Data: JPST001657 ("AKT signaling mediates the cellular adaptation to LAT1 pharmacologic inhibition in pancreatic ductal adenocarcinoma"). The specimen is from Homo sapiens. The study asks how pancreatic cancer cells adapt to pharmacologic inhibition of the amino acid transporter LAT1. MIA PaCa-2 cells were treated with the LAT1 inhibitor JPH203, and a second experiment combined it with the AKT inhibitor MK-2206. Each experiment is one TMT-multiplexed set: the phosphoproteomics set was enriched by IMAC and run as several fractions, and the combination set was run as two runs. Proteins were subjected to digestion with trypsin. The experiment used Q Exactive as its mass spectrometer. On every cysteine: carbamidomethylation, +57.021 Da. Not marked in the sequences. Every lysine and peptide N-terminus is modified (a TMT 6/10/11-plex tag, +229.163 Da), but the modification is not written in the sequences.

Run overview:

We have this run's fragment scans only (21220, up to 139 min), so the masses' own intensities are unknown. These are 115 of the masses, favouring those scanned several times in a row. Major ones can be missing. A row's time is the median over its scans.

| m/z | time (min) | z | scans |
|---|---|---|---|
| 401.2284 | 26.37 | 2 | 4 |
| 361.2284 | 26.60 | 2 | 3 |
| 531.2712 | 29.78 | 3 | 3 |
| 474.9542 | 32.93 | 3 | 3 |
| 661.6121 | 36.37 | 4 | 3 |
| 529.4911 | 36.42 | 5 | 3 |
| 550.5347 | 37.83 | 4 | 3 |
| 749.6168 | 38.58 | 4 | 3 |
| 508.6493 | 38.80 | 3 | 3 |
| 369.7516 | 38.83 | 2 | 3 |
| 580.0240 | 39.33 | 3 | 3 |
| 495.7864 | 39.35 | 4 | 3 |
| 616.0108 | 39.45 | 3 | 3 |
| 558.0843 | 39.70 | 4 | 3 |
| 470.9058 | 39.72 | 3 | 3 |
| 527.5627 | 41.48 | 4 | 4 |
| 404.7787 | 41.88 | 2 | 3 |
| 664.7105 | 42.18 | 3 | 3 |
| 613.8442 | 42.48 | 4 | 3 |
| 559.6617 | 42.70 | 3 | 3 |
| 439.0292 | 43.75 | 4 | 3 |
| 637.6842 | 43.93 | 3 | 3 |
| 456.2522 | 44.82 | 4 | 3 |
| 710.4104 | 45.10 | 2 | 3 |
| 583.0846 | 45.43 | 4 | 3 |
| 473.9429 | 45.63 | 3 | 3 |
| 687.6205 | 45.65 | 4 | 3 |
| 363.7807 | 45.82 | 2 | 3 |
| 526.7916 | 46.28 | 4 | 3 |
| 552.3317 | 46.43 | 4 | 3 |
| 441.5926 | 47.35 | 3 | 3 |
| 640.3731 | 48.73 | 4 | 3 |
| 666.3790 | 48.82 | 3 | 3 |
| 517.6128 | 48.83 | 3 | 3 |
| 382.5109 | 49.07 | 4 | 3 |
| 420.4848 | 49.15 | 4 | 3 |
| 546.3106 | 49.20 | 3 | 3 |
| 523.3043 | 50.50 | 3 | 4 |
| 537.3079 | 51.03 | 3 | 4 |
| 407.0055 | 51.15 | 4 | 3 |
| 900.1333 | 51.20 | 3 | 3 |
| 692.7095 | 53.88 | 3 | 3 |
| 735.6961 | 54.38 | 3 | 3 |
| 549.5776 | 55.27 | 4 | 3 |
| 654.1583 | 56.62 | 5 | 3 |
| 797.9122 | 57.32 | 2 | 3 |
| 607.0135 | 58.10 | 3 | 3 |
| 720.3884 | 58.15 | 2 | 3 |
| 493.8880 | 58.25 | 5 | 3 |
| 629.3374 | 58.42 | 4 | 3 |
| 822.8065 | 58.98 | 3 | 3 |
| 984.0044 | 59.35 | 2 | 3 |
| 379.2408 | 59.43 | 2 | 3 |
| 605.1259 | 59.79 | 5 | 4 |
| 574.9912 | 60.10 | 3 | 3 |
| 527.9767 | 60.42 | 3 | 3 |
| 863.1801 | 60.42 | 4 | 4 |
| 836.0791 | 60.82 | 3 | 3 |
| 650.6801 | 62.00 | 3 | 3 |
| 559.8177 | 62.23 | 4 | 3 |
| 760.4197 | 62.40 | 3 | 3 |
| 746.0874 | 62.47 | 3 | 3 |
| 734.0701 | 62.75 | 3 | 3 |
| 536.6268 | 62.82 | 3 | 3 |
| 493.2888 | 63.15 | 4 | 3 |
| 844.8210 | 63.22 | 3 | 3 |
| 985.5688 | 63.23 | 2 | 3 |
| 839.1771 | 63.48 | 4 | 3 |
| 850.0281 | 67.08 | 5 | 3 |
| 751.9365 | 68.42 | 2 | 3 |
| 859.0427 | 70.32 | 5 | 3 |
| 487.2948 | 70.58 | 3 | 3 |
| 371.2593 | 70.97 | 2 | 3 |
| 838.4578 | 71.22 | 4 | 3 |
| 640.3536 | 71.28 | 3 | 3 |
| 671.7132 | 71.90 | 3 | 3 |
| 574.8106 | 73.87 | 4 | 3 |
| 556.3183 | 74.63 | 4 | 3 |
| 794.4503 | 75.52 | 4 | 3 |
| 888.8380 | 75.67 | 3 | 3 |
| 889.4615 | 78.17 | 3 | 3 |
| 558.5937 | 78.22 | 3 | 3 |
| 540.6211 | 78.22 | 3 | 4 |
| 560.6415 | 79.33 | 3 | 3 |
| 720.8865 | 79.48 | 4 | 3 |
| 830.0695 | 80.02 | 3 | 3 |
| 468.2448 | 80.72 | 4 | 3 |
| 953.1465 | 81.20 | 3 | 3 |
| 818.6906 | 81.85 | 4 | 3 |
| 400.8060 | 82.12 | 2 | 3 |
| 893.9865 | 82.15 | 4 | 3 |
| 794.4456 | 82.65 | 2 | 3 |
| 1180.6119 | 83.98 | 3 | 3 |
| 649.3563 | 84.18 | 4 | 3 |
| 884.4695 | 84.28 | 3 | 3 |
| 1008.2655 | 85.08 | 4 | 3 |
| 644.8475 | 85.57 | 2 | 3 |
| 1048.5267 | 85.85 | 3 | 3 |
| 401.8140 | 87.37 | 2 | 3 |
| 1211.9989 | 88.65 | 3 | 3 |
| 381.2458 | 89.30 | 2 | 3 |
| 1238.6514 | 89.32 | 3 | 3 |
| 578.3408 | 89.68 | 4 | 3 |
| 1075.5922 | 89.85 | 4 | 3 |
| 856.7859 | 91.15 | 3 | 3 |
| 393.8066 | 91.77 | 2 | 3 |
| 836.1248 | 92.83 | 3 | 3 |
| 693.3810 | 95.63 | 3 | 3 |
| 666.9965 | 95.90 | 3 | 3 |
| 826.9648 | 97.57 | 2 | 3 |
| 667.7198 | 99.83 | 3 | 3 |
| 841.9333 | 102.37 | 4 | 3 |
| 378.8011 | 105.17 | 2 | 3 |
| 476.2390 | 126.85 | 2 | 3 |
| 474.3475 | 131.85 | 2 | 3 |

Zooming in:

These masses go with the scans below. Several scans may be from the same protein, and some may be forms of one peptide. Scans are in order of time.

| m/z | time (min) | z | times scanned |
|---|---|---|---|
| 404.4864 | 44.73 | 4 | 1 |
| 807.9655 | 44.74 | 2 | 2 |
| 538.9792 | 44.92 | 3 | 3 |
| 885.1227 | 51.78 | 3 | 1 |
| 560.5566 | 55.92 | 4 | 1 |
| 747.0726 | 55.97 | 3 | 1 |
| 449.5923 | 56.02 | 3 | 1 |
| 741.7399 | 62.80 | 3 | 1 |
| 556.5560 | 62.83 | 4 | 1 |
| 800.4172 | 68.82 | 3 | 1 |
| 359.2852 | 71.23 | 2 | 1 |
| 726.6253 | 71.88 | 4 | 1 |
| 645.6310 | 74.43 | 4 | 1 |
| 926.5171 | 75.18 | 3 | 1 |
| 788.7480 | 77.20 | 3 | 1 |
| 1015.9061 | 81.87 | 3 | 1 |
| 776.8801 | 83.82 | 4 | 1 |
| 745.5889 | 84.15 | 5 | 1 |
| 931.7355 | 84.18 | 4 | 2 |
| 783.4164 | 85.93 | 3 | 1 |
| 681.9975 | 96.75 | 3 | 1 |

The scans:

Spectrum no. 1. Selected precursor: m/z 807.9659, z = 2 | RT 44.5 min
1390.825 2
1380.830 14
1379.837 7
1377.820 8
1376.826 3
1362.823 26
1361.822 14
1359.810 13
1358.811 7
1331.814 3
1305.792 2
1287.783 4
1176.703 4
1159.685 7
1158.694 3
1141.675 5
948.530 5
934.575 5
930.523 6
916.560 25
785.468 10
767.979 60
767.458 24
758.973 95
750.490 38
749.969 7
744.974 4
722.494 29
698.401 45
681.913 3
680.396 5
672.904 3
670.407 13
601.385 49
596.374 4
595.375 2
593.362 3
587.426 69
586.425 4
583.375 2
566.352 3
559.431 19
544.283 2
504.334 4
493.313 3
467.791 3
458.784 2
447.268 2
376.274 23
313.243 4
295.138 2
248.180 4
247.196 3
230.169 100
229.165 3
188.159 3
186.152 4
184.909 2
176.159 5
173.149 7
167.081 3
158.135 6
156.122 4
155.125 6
Possible sequences:
1. KYPS[+79.9663]PQK - 99%
Matched peaks: cleaved tag at 230.169; y1 at 376.274; b4-H3PO4²⁺ at 458.784; y2 at 504.334; a1 at 559.431; y3-H2O at 583.375; b1 at 587.426; y3 at 601.385; y4-H3PO4 at 670.407; a2 at 722.494; b2 at 750.490; p-H3PO4²⁺ at 758.973; y5-H3PO4 at 767.458; b4-H3PO4 at 916.560; y6-H3PO4 at 930.523; b6-H3PO4 at 1141.675

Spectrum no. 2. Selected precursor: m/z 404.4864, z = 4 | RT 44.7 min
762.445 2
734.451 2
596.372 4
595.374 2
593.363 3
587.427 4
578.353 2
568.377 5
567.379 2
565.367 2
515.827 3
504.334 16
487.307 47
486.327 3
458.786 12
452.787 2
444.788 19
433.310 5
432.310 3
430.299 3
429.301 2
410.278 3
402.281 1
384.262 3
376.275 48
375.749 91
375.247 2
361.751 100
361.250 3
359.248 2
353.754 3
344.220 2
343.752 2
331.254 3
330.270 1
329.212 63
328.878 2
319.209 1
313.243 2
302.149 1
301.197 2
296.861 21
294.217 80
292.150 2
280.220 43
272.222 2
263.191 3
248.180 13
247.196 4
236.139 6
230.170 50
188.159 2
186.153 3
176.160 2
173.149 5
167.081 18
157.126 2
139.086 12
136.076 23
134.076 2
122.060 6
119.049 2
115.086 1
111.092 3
The same neutral mass as scan 1, in a different charge state and at about the same time. Shared peaks include that scan's b1, y1 and y2.
Possible sequences:
1. KYPS[+79.9663]PQK - 95%
Matched peaks: Imm-Y at 136.076; cleaved tag at 230.170; b1²⁺ at 294.217; y3²⁺ at 301.197; y1-NH3 at 359.248; b2²⁺ at 375.749; y1 at 376.275; b4-H3PO4²⁺ at 458.786; y2-NH3 at 487.307; y2 at 504.334; b1 at 587.427

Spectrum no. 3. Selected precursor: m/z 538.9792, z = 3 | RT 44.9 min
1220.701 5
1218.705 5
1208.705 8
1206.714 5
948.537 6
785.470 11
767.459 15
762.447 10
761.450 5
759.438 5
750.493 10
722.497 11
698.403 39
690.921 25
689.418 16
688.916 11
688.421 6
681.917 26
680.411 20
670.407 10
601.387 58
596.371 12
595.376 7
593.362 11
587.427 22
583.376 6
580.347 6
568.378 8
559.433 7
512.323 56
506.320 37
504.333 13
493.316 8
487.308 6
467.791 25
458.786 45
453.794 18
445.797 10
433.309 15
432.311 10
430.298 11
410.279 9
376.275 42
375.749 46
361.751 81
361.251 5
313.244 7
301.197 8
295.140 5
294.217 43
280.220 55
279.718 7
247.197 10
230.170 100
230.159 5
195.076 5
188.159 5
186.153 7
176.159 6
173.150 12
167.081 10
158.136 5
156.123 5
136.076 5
Same neutral mass as scan 2, in a different charge state and at about the same time. Recurring here: that scan's b1, b1²⁺, b2²⁺, y1, y2 and y3²⁺.
Possible sequences:
1. KYPS[+79.9663]PQK - 99%
Matched peaks: Imm-Y at 136.076; cleaved tag at 230.170; b1²⁺ at 294.217; y3²⁺ at 301.197; b2²⁺ at 375.749; y1 at 376.275; b4-H3PO4²⁺ at 458.786; y2-NH3 at 487.308; y2 at 504.333; p-H3PO4³⁺ at 506.320; a1 at 559.433; y3-H2O at 583.376; b1 at 587.427; y3 at 601.387; y4-H3PO4 at 670.407; a2 at 722.497; b2 at 750.493; y5-H3PO4 at 767.459

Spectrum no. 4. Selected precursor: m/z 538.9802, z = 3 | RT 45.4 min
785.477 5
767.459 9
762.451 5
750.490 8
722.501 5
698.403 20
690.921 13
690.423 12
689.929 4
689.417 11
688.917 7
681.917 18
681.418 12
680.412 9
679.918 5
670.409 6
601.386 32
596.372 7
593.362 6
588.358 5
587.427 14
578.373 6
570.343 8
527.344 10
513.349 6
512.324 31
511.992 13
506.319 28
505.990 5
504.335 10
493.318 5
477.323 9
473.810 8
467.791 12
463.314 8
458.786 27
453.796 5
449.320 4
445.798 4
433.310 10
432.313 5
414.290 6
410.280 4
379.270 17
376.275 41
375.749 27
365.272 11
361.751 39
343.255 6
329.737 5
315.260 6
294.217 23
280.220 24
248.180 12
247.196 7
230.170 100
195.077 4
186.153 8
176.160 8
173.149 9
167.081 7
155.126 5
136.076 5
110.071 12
The same neutral mass as scan 1, in a different charge state. Recurring here: that scan's b1, b2, y1, y2 and y3.
Possible sequences:
1. KYPS[+79.9663]PQK - 99%
Matched peaks: Imm-Y at 136.076; cleaved tag at 230.170; b1²⁺ at 294.217; b2²⁺ at 375.749; y1 at 376.275; b4-H3PO4²⁺ at 458.786; y2 at 504.335; p-H3PO4³⁺ at 506.319; b1 at 587.427; y3 at 601.386; y4-H3PO4 at 670.409; a2 at 722.501; b2 at 750.490; y5-H3PO4 at 767.459

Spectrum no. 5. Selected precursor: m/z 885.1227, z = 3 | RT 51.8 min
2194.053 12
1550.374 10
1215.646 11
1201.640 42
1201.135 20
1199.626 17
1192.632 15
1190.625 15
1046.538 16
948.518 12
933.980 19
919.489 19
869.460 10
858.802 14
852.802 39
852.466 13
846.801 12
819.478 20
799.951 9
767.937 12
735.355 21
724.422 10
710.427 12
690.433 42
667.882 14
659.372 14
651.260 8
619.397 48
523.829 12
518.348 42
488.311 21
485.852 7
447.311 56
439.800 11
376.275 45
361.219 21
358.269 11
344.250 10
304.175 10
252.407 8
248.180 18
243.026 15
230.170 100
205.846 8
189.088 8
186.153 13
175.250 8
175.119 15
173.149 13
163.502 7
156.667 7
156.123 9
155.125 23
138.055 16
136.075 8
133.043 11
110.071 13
Possible sequences:
1. RKYS[+79.9663]ASSGGLCEEATAAK - 98%
Matched peaks: Imm-C(cam) at 133.043; Imm-Y at 136.075; cleaved tag at 230.170; y1 at 376.275; y2 at 447.311; b4-H3PO4²⁺ at 488.311; y3 at 518.348; b5-H3PO4²⁺ at 523.829; y4 at 619.397; b9-H3PO4²⁺ at 667.882; y5 at 690.433; b10-H3PO4²⁺ at 724.422; y6 at 819.478; p-H3PO4³⁺ at 852.466; p-H3PO4³⁺+i at 852.802; y7 at 948.518

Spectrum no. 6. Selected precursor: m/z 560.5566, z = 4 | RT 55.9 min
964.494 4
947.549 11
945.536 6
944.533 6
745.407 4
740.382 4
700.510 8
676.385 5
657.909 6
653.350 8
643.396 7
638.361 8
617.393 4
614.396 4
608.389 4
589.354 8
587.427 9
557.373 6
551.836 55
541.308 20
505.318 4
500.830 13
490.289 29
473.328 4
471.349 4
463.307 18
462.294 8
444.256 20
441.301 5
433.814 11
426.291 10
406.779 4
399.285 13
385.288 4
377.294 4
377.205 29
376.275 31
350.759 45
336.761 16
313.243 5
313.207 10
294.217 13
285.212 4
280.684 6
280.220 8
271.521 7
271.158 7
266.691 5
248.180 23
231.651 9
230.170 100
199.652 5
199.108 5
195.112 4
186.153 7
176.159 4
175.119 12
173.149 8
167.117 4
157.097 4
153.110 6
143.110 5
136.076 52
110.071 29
Possible sequences:
1. M[+15.9949]IYSSSNLKT[+79.9663]PSK - 99%
Matched peaks: Imm-Y at 136.076; cleaved tag at 230.170; y3²⁺ at 280.684; y1 at 376.275; b1 at 377.205; b2-CH4SO at 426.291; a2 at 462.294; y2 at 463.307; b2 at 490.289; y5-H3PO4²⁺ at 500.830; y5-NH3²⁺ at 541.308; y6-H3PO4²⁺ at 557.373; b3-CH4SO at 589.354; y7-H3PO4²⁺ at 614.396; y4-H3PO4 at 643.396; b3 at 653.350; y8-H3PO4²⁺ at 657.909; b4-CH4SO at 676.385; b4 at 740.382; b7-CH4SO at 964.494

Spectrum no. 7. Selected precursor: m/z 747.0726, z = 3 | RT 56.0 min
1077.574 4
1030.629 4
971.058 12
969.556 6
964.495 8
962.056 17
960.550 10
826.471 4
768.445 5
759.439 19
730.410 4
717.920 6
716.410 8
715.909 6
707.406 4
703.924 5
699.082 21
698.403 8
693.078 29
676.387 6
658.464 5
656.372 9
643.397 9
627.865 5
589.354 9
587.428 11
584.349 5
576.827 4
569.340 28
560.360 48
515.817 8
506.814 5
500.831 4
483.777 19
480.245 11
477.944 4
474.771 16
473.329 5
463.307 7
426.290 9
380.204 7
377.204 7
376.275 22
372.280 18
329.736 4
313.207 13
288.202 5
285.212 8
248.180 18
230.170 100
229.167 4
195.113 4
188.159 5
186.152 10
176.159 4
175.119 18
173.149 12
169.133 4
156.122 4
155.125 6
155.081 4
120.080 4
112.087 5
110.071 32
The same neutral mass as scan 6, in a different charge state and at about the same time. Recurring here: scan 6's b1, y1 and y2.
Possible sequences:
1. M[+15.9949]IYSSSNLKT[+79.9663]PSK - 85%
Matched peaks: cleaved tag at 230.170; y1 at 376.275; b1 at 377.204; b2-CH4SO at 426.290; y2 at 463.307; y5-H3PO4²⁺ at 500.831; y3 at 560.360; b3-CH4SO at 589.354; y4-H3PO4 at 643.397; b4-CH4SO at 676.387; y11-H3PO4²⁺ at 826.471; b7-CH4SO at 964.495; b8-CH4SO at 1077.574

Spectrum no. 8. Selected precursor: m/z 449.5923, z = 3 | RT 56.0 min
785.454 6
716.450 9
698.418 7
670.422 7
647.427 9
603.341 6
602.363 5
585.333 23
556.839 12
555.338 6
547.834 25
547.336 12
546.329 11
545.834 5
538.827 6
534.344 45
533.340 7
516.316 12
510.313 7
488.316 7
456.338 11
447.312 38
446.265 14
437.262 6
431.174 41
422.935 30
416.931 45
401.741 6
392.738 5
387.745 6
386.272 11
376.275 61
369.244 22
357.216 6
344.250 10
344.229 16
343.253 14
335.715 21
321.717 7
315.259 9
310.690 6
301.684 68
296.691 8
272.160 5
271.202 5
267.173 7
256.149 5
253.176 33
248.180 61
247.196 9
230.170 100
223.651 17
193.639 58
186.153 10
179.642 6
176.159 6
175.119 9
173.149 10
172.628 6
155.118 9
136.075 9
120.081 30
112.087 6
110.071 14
Possible sequences:
1. RFS[+79.9663]LSAK - 90%
Matched peaks: Imm-R-NH3 at 112.087; Imm-F at 120.081; b1²⁺ at 193.639; cleaved tag at 230.170; b2²⁺ at 267.173; internal LSA at 272.160; b3-H3PO4²⁺ at 301.684; y1 at 376.275; b1 at 386.272; b5-H3PO4²⁺ at 401.741; p-H3PO4³⁺ at 416.931; b6-H3PO4²⁺ at 437.262; y2 at 447.312; b2-NH3 at 516.316; b2 at 533.340; y3 at 534.344; b3-H3PO4 at 602.363; y4 at 647.427; y5-H3PO4 at 716.450

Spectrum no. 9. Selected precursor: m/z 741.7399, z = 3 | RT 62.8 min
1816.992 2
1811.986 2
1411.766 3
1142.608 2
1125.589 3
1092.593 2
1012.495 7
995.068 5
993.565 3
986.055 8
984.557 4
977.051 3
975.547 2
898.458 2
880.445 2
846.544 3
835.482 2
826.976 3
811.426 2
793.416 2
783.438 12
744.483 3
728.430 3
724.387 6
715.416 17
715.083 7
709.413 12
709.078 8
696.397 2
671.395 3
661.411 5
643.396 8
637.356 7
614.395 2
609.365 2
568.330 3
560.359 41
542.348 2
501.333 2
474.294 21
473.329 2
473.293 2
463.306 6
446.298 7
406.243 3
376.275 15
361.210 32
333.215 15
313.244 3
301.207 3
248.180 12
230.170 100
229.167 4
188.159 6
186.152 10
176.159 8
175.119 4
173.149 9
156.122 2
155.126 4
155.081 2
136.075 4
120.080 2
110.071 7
Relative to scan 7, the neutral mass is about 16.00 Da lighter. Shared peaks include scan 7's y1, y2 and y3. Shifted by that mass: scan 7's b1 to 361.210.
Possible sequences:
1. MIYSSSNLKT[+79.9663]PSK - 99%
Matched peaks: Imm-Y at 136.075; cleaved tag at 230.170; a1 at 333.215; b1 at 361.210; y1 at 376.275; a2 at 446.298; y2 at 463.306; b2 at 474.294; y3-H2O at 542.348; y3 at 560.359; a3 at 609.365; y7-H3PO4²⁺ at 614.395; b3 at 637.356; y4-H3PO4 at 643.396; a4 at 696.397; p-H3PO4³⁺ at 709.078; p-H3PO4³⁺+i at 709.413; b4 at 724.387; b10-H3PO4²⁺ at 783.438; b5-H2O at 793.416; b5 at 811.426; b6-H2O at 880.445; b6 at 898.458; b7 at 1012.495; b8 at 1125.589

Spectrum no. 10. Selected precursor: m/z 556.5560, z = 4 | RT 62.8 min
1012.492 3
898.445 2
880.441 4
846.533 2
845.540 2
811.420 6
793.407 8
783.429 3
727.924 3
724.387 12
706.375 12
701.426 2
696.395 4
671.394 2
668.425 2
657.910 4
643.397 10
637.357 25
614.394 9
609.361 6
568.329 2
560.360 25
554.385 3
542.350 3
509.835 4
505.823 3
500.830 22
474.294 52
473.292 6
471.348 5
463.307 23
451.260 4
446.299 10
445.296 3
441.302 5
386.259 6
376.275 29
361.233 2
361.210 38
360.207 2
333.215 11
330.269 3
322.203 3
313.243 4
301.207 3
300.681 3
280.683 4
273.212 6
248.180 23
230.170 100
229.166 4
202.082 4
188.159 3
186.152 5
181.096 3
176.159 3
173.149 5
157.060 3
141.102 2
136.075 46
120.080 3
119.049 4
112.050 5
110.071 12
Same neutral mass as scan 9, at another charge and at about the same time. Shared peaks include scan 9's b3, b4, b5, b6, b7, y1, y2 and y3.
Possible sequences:
1. MIYSSSNLKT[+79.9663]PSK - 99%
Matched peaks: Imm-Y at 136.075; internal SN at 202.082; cleaved tag at 230.170; y3²⁺ at 280.683; y4-H3PO4²⁺ at 322.203; a1 at 333.215; b1 at 361.210; y1 at 376.275; y2-H2O at 445.296; a2 at 446.299; y2 at 463.307; internal LK at 471.348; b2 at 474.294; y5-H3PO4²⁺ at 500.830; y3-H2O at 542.350; y3 at 560.360; a3 at 609.361; y7-H3PO4²⁺ at 614.394; b3 at 637.357; y4-H3PO4 at 643.397; y8-H3PO4²⁺ at 657.910; a4 at 696.395; y9-H3PO4²⁺ at 701.426; b4-H2O at 706.375; b4 at 724.387; a5 at 783.429; b5-H2O at 793.407; b5 at 811.420; b6-H2O at 880.441; b6 at 898.445; b7 at 1012.492

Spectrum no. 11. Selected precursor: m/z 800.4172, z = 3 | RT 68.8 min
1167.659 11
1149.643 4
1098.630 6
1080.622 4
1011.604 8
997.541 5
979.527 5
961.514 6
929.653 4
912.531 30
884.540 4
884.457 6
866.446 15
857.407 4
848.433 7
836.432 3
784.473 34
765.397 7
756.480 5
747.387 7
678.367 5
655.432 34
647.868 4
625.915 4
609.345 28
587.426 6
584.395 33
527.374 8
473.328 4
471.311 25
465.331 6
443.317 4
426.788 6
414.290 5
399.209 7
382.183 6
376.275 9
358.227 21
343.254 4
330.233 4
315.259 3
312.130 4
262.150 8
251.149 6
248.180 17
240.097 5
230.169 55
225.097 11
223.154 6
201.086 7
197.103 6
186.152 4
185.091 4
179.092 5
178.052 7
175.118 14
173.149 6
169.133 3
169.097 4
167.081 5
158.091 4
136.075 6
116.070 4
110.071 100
Possible sequences:
1. QLLAEQVSSHITSS[+79.9663]PLHSR - 95%
Matched peaks: Imm-H at 110.071; y1-NH3 at 158.091; y1 at 175.118; internal SH-CO at 197.103; internal AE at 201.086; internal HI-CO at 223.154; internal SH at 225.097; cleaved tag at 230.169; internal HI at 251.149; y2 at 262.150; internal SSH at 312.130; a1 at 330.233; b1 at 358.227; y3-NH3 at 382.183; y3 at 399.209; a2 at 443.317; b2 at 471.311; b3 at 584.395; y5 at 609.345; b4 at 655.432; y6-H3PO4 at 678.367; a5 at 756.480; y7-H3PO4 at 765.397; b5 at 784.473; y8-H3PO4 at 866.446; a6 at 884.540; b6 at 912.531; y9-H3PO4 at 979.527; b7 at 1011.604; b8-H2O at 1080.622; b8 at 1098.630; b9-H2O at 1167.659

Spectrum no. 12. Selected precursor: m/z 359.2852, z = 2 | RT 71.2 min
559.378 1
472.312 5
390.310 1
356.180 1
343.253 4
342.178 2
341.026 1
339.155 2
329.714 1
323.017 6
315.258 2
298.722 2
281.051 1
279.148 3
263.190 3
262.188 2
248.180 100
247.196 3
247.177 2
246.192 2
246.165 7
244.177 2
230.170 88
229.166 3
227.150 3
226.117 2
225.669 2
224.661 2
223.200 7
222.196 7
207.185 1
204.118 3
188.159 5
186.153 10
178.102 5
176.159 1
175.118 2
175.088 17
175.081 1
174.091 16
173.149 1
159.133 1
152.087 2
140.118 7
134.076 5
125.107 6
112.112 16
Possible sequences: unidentified

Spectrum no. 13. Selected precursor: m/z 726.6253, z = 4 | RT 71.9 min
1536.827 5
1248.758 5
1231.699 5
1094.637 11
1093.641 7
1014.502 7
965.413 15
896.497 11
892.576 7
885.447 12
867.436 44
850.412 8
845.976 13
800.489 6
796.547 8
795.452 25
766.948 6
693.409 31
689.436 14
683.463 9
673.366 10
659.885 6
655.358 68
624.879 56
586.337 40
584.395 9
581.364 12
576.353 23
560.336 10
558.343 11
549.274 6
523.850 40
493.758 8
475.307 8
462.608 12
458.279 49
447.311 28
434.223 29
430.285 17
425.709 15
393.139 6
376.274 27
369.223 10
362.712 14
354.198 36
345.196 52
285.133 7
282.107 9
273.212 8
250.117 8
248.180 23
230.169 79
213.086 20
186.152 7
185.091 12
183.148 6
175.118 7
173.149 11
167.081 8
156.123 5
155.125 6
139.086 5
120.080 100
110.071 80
Possible sequences:
1. DLQS[+79.9663]PDFTTGFHSDKIEAK - 99%
Matched peaks: Imm-H at 110.071; Imm-F at 120.080; internal PD-CO at 185.091; internal PD at 213.086; cleaved tag at 230.169; internal FH at 285.133; b1 at 345.196; y1 at 376.274; a2 at 430.285; y2 at 447.311; b2 at 458.279; y8³⁺ at 462.608; y5²⁺ at 523.850; a3 at 558.343; y3 at 576.353; y6²⁺ at 581.364; b3 at 586.337; y7²⁺ at 624.879; b4-H3PO4 at 655.358; y4 at 689.436; y8²⁺ at 693.409; y9²⁺ at 766.948; y10²⁺ at 795.452; y11²⁺ at 845.976; b6-H3PO4 at 867.436; y12²⁺ at 896.497; b6 at 965.413; b7-H3PO4 at 1014.502; y7 at 1248.758

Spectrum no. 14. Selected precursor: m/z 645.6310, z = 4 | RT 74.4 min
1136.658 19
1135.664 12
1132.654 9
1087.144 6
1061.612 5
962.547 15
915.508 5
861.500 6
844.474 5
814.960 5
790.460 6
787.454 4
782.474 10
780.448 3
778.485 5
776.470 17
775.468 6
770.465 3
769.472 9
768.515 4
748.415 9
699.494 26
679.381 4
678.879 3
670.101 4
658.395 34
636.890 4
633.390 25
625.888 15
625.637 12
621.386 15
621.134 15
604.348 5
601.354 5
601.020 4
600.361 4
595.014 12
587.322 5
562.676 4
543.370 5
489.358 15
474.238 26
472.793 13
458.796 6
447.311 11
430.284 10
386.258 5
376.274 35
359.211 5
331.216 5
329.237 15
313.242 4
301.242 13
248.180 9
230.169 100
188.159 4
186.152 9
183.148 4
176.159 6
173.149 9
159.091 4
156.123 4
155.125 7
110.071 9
Possible sequences:
1. EDLKPWEKS[+79.9663]PILK - 99%
Matched peaks: Imm-W at 159.091; cleaved tag at 230.169; a1 at 331.216; b1 at 359.211; y1 at 376.274; b4²⁺ at 472.793; b2 at 474.238; y2 at 489.358; b3 at 587.322; p-H3PO4⁴⁺ at 621.134; p-H3PO4⁴⁺+i at 621.386; b7²⁺ at 678.879; b7²⁺+i at 679.381; y4 at 699.494; y5-H3PO4 at 768.515; y9-H3PO4²⁺ at 769.472

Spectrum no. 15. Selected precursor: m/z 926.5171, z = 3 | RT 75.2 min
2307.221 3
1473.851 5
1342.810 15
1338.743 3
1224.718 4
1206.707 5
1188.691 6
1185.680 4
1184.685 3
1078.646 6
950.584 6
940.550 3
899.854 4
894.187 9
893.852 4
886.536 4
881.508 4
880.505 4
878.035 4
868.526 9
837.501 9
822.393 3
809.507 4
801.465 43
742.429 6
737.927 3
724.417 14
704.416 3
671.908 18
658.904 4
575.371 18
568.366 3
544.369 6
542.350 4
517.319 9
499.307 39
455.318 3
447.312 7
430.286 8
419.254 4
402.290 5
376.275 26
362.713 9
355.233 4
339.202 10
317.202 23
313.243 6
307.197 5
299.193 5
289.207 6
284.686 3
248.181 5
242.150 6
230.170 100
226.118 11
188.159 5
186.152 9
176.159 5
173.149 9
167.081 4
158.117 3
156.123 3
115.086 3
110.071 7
Possible sequences:
1. SLS[+79.9663]PQLLQQMPSKPEGAAK - 99%
Matched peaks: internal PQ at 226.118; cleaved tag at 230.170; internal QL at 242.150; a1 at 289.207; b1 at 317.202; internal PQL at 339.202; internal QLL at 355.233; y1 at 376.275; a2 at 402.290; b2 at 430.286; y2 at 447.312; internal KP at 455.318; b3-H3PO4 at 499.307; internal PSK at 542.350; y4 at 575.371; y9²⁺ at 671.908; y5 at 704.416; b5-H3PO4 at 724.417; y6 at 801.465; b5 at 822.393; b6-H3PO4 at 837.501; p-H3PO4³⁺ at 893.852; p-H3PO4³⁺+i at 894.187; b7-H3PO4 at 950.584; b8-H3PO4 at 1078.646; b9-H3PO4 at 1206.707; y9 at 1342.810; y10 at 1473.851

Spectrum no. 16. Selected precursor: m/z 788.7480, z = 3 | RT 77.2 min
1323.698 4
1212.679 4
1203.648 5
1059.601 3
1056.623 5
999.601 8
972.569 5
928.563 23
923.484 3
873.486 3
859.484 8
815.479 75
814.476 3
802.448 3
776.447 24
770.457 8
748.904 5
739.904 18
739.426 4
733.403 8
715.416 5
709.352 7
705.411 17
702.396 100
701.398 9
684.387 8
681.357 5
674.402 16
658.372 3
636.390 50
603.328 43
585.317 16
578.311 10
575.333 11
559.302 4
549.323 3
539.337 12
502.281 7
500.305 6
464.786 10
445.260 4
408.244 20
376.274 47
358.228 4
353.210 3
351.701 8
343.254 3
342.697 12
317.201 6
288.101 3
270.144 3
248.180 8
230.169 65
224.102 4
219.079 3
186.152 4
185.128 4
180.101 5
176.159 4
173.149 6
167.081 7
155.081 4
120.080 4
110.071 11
Possible sequences:
1. GASGTVLLAGSSLM[+15.9949]AS[+79.9663]PYK - 99%
Matched peaks: internal LA at 185.128; internal M[+15.9949]A at 219.079; cleaved tag at 230.169; y4-H3PO4²⁺ at 353.210; b2 at 358.228; y1 at 376.274; b3 at 445.260; b4 at 502.281; y2 at 539.337; a5 at 575.333; b5-H2O at 585.317; b5 at 603.328; y3 at 636.390; a6 at 674.402; b6-H2O at 684.387; b6 at 702.396; y4-H3PO4 at 705.411; y5-H3PO4 at 776.447; b7 at 815.479; y6-H3PO4 at 923.484; b8 at 928.563; b9 at 999.601; b10 at 1056.623; b12-H2O at 1212.679

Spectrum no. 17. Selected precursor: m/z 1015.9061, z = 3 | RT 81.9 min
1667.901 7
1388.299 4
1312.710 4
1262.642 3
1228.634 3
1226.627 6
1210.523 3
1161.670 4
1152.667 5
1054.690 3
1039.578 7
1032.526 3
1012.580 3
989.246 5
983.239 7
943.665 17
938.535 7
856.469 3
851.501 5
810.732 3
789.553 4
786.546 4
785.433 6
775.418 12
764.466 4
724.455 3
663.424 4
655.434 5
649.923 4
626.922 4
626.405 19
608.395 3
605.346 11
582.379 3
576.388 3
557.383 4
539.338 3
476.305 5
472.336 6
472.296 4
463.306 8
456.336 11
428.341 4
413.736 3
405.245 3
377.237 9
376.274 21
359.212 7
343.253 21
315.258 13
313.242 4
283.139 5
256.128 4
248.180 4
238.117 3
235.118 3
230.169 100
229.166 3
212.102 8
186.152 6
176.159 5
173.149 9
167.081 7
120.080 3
Possible sequences:
1. LLTS[+79.9663]PSLKPSAVSSVTSSTSLSK isolated at M+1 - 70%
2. LLTSPSLKPS[+79.9663]AVSSVTSSTSLSK isolated at M+1 - 20%
3. LLTSPS[+79.9663]LKPSAVSSVTSSTSLSK isolated at M+1 - 5%
The peaks do not settle the modification site.
Matched peaks, taking the likeliest candidate: cleaved tag at 230.169; internal PSA-H2O at 238.117; internal PSA at 256.128; a1 at 315.258; b1 at 343.253; y1 at 376.274; a2 at 428.341; b2 at 456.336; y2 at 463.306; b3 at 557.383; y3 at 576.388; b4-H3PO4 at 626.405; internal PSLK at 655.434; y4 at 663.424; y5 at 764.466; y14²⁺ at 785.433; y6 at 851.501; y7 at 938.535; y16²⁺ at 1012.580; y8 at 1039.578; y11 at 1312.710

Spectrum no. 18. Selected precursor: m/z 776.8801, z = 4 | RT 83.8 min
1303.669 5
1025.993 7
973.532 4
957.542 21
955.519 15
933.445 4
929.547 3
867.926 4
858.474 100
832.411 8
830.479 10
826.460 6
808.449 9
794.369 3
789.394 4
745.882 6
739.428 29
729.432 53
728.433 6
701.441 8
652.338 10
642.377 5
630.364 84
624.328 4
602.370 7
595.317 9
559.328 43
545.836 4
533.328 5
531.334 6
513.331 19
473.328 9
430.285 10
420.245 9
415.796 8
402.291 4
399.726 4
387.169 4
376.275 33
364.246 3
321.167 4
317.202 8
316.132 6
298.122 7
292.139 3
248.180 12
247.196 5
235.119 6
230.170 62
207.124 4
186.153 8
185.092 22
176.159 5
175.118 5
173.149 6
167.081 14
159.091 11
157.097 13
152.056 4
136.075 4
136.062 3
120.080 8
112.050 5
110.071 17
Possible sequences:
1. VAS[+79.9663]WDFVEATQRTNCSCLRHK isolated at M+1 - 35%
2. VASWDFVEAT[+79.9663]QRTNCSCLRHK isolated at M+1 - 15%
3. VASWDFVEATQRT[+79.9663]NCSCLRHK isolated at M+1 - 10%
The peaks do not settle the modification site.
Matched peaks, taking the likeliest candidate: Imm-H at 110.071; Imm-F at 120.080; Imm-W at 159.091; y1 at 376.275; y7²⁺ at 595.317; y8²⁺ at 652.338; y8 at 1303.669

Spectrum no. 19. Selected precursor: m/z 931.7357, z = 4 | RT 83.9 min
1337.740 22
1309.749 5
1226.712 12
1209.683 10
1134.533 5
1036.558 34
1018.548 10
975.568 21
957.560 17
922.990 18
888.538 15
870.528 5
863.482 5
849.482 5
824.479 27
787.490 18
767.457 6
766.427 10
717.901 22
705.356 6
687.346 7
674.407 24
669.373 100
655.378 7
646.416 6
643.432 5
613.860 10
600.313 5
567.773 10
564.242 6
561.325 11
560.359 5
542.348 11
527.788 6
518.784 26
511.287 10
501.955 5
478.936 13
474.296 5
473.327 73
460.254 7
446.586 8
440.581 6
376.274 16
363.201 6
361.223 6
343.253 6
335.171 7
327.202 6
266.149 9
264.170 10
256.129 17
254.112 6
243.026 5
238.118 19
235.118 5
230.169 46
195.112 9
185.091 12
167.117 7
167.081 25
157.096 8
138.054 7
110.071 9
Possible sequences:
1. LMSLLTSPHQPPPPPPAS[+79.9663]ASPSAVPN[+0.9840]GPQSPK - 50%
2. LMSLLTSPHQPPPPPPASASPSAVPNGPQS[+79.9663]PK isolated at M+1 - 25%
3. LMSLLTSPHQPPPPPPASAS[+79.9663]PSAVPNGPQSPK isolated at M+1 - 10%
Matched peaks, taking the likeliest candidate: Imm-H at 110.071; internal SP-CO at 157.096; internal SP-H2O at 167.081; internal PP-CO at 167.117; internal SP at 185.091; internal PP at 195.112; cleaved tag at 230.169; internal PH at 235.118; internal ASP-H2O at 238.118; internal ASP at 256.129; internal PPA at 266.149; b1 at 343.253; internal PPPA at 363.201; y1 at 376.274; internal PPPPA at 460.254; y2 at 473.327; b2 at 474.296; y8-H2O²⁺ at 518.784; y8²⁺ at 527.788; y3-H2O at 542.348; y3 at 560.359; b3 at 561.325; a4 at 646.416; b10²⁺ at 669.373; b4 at 674.407; b11²⁺ at 717.901; b12²⁺ at 766.427; y5-H2O at 767.457; b5 at 787.490; y6-H2O at 824.479; b14²⁺ at 863.482; b6-H2O at 870.528; b6 at 888.538; b7-H2O at 957.560; b7 at 975.568; y8-H2O at 1036.558; b9 at 1209.683; a10 at 1309.749; b10 at 1337.740

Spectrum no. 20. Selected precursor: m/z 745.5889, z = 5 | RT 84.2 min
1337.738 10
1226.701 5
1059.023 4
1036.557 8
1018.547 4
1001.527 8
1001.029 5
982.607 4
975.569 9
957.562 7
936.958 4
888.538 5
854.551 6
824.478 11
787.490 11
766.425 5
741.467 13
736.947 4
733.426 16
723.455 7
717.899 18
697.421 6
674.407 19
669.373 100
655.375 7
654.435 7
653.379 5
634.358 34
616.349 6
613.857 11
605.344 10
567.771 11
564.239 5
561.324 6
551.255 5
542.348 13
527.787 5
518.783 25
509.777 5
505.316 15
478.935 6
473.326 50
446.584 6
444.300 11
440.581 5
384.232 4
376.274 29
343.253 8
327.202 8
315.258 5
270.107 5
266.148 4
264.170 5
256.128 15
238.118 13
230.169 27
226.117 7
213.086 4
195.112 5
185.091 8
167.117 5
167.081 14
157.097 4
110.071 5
Possible sequences:
1. LMSLLTSPHQPPPPPPASASPSAVPN[+0.9840]GPQS[+79.9663]PK - 90%
Matched peaks: Imm-H at 110.071; internal SP-CO at 157.097; internal SP-H2O at 167.081; internal PP-CO at 167.117; internal SP at 185.091; internal PP at 195.112; internal PN[+0.9840] at 213.086; internal QP at 226.117; cleaved tag at 230.169; internal PAS-H2O at 238.118; internal PAS at 256.128; internal PPA at 266.148; internal PN[+0.9840]G at 270.107; a1 at 315.258; b1 at 343.253; y1 at 376.274; y5-H3PO4²⁺ at 384.232; y2 at 473.326; y8-H3PO4²⁺ at 518.783; y3-H3PO4 at 542.348; b3 at 561.324; y8²⁺ at 567.771; b9²⁺ at 605.344; b10²⁺ at 669.373; b4 at 674.407; b11²⁺ at 717.899; b12²⁺ at 766.425; b5 at 787.490; y6-H3PO4 at 824.478; b6 at 888.538; b7-H2O at 957.562; b7 at 975.569; y8-H3PO4 at 1036.557; b10 at 1337.738

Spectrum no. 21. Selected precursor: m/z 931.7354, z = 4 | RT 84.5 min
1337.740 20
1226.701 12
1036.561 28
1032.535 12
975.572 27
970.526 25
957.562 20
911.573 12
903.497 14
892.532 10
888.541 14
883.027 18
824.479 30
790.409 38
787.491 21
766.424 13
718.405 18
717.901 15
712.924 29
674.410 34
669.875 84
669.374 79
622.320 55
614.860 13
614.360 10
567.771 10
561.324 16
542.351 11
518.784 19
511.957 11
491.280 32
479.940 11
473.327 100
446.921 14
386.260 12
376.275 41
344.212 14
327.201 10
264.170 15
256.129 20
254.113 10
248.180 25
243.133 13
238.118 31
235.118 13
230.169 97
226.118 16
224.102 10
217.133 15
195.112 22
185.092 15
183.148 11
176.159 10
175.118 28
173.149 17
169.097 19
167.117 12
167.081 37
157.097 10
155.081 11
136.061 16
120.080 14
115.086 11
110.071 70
Possible sequences:
1. LMSLLTSPHQPPPPPPASASPSAVPNGPQS[+79.9663]PK isolated at M+1 - 70%
2. LMSLLTSPHQPPPPPPASAS[+79.9663]PSAVPNGPQSPK isolated at M+1 - 10%
3. LMSLLTSPHQPPPPPPAS[+79.9663]ASPSAVPN[+0.9840]GPQSPK - 5%
Matched peaks, taking the likeliest candidate: Imm-H at 110.071; cleaved tag at 230.169; internal PAS-H2O at 238.118; internal PAS at 256.129; y1 at 376.275; y2 at 473.327; y3-H3PO4 at 542.351; b3 at 561.324; y3-H2O at 622.320; b10²⁺ at 669.374; b10²⁺+i at 669.875; b4 at 674.410; b11²⁺ at 717.901; b11²⁺+i at 718.405; b12²⁺ at 766.424; b5 at 787.491; y6-H3PO4 at 824.479; b6 at 888.541; b15-NH3²⁺ at 903.497; b7-H2O at 957.562; b7 at 975.572; b10 at 1337.740

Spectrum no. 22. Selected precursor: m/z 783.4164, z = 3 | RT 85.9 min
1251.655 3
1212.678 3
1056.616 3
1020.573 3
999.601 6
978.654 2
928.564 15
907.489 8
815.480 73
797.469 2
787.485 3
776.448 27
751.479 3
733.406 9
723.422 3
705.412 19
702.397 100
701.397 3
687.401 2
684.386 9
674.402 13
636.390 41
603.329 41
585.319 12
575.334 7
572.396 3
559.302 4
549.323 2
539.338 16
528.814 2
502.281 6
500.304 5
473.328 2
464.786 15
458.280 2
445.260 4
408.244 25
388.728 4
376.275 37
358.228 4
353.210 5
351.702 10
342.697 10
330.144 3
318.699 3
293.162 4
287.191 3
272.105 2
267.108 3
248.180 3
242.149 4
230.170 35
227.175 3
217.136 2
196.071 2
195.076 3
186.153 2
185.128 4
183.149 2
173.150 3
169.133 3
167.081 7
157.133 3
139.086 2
Against scan 16, the neutral mass is about 15.99 Da lighter. The peaks in common include scan 16's b6, b7, b8, b9, b10, y1, y2 and y3.
Possible sequences:
1. GASGTVLLAGSSLMAS[+79.9663]PYK - 99%
Matched peaks: internal LA-CO at 157.133; internal LA at 185.128; internal LL at 227.175; cleaved tag at 230.170; internal LAG at 242.149; b1 at 287.191; y3²⁺ at 318.699; y4-H3PO4²⁺ at 353.210; b2 at 358.228; y1 at 376.275; y5-H3PO4²⁺ at 388.728; b3 at 445.260; b4 at 502.281; y2 at 539.338; a5 at 575.334; b5-H2O at 585.319; b5 at 603.329; y3 at 636.390; a6 at 674.402; b6-H2O at 684.386; b6 at 702.397; y4-H3PO4 at 705.412; y5-H3PO4 at 776.448; a7 at 787.485; b7-H2O at 797.469; b7 at 815.480; y6-H3PO4 at 907.489; b8 at 928.564; b9 at 999.601; y7-H3PO4 at 1020.573; b10 at 1056.616; b12-H2O at 1212.678; y10-H3PO4 at 1251.655

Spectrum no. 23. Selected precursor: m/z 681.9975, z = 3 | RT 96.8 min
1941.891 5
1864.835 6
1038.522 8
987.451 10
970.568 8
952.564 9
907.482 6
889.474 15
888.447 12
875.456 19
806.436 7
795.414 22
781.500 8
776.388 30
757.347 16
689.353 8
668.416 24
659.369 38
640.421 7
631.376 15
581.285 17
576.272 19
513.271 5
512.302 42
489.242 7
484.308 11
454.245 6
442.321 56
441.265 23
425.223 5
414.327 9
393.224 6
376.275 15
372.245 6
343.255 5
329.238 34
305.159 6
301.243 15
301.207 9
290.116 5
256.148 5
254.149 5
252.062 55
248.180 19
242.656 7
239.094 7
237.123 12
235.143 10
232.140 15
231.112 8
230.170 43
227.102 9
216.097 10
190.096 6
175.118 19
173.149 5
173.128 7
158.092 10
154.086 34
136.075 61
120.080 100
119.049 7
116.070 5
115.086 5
Possible sequences:
1. AAS[+79.9663]AFFTYVSLSQEGR isolated at M+1 - 99%
Matched peaks: Imm-F at 120.080; Imm-Y at 136.075; y1-NH3 at 158.092; y1 at 175.118; internal SQ at 216.097; cleaved tag at 230.170; y2 at 232.140; b1 at 301.207; b2 at 372.245; b3-H3PO4 at 441.265; y4 at 489.242; b4-H3PO4 at 512.302; y5 at 576.272; b5-H3PO4 at 659.369; y6 at 689.353; b5 at 757.347; y7 at 776.388; b6-H3PO4 at 806.436; y8 at 875.456; b7-H3PO4 at 907.482; b7-H2O at 987.451; y9 at 1038.522

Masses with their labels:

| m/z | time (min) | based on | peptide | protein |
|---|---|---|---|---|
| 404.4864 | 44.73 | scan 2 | KYPS[+79.9663]PQK | RBM27 |
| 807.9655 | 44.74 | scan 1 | KYPS[+79.9663]PQK | RBM27 |
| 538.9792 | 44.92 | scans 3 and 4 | KYPS[+79.9663]PQK | RBM27 |
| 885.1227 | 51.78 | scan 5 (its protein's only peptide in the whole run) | RKYS[+79.9663]ASSGGLCEEATAAK | MED13 (rests on one peptide) |
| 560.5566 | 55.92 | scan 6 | M[+15.9949]IYSSSNLKT[+79.9663]PSK | RBM27 |
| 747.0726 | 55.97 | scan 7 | M[+15.9949]IYSSSNLKT[+79.9663]PSK | RBM27 |
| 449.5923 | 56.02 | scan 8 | RFS[+79.9663]LSAK | PBRM1 |
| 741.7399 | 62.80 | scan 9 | MIYSSSNLKT[+79.9663]PSK | RBM27 |
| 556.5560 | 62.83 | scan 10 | MIYSSSNLKT[+79.9663]PSK | RBM27 |
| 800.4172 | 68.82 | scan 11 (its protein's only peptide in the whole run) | QLLAEQVSSHITSS[+79.9663]PLHSR | STX16 (rests on one peptide) |
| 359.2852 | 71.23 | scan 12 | unlabelled | - |
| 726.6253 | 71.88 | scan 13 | DLQS[+79.9663]PDFTTGFHSDKIEAK | IBTK |
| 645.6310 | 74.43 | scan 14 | EDLKPWEKS[+79.9663]PILK | IBTK |
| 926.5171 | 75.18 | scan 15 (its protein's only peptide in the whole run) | SLS[+79.9663]PQLLQQMPSKPEGAAK | SHANK2 (rests on one peptide) |
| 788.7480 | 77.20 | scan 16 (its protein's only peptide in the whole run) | GASGTVLLAGSSLM[+15.9949]AS[+79.9663]PYK | UBN1 (rests on one peptide) |
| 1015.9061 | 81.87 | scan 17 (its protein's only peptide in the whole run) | LLTS[+79.9663]PSLKPSAVSSVTSSTSLSK isolated at M+1 (site uncertain) | UBN1 (rests on one peptide) |
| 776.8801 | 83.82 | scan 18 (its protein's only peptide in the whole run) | VAS[+79.9663]WDFVEATQRTNCSCLRHK isolated at M+1 (only a guess) | MED13, if the peptide is right (rests on one peptide) |
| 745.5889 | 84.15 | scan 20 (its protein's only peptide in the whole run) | LMSLLTSPHQPPPPPPASASPSAVPN[+0.9840]GPQS[+79.9663]PK | FNBP1 (rests on one peptide) |
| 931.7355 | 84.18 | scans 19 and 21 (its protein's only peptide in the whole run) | LMSLLTSPHQPPPPPPASASPSAVPNGPQS[+79.9663]PK isolated at M+1 (modification uncertain) | FNBP1 (rests on one peptide) |
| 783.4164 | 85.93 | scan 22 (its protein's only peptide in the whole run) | GASGTVLLAGSSLMAS[+79.9663]PYK | UBN1 (rests on one peptide) |
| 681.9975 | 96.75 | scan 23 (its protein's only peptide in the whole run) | AAS[+79.9663]AFFTYVSLSQEGR isolated at M+1 | ACOT7 (rests on one peptide) |

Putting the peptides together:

- Scans 1, 2, 3, 4, 6, 7, 9 and 10: 2 peptides of RNA-binding protein 27 (RBM27, Q9P2N5). These scans cover residues 117-123 and 787-799 of its 1060 residues.
- Scans 13 and 14: 2 peptides of Inhibitor of Bruton tyrosine kinase (IBTK, Q9P2D0). These scans cover residues 1042-1060 and 1075-1087 of its 1353 residues.
- Scans 16, 17 and 22: 2 peptides of Ubinuclein-1 (UBN1, Q9NPG3). These scans cover residues 987-1028 of its 1134 residues.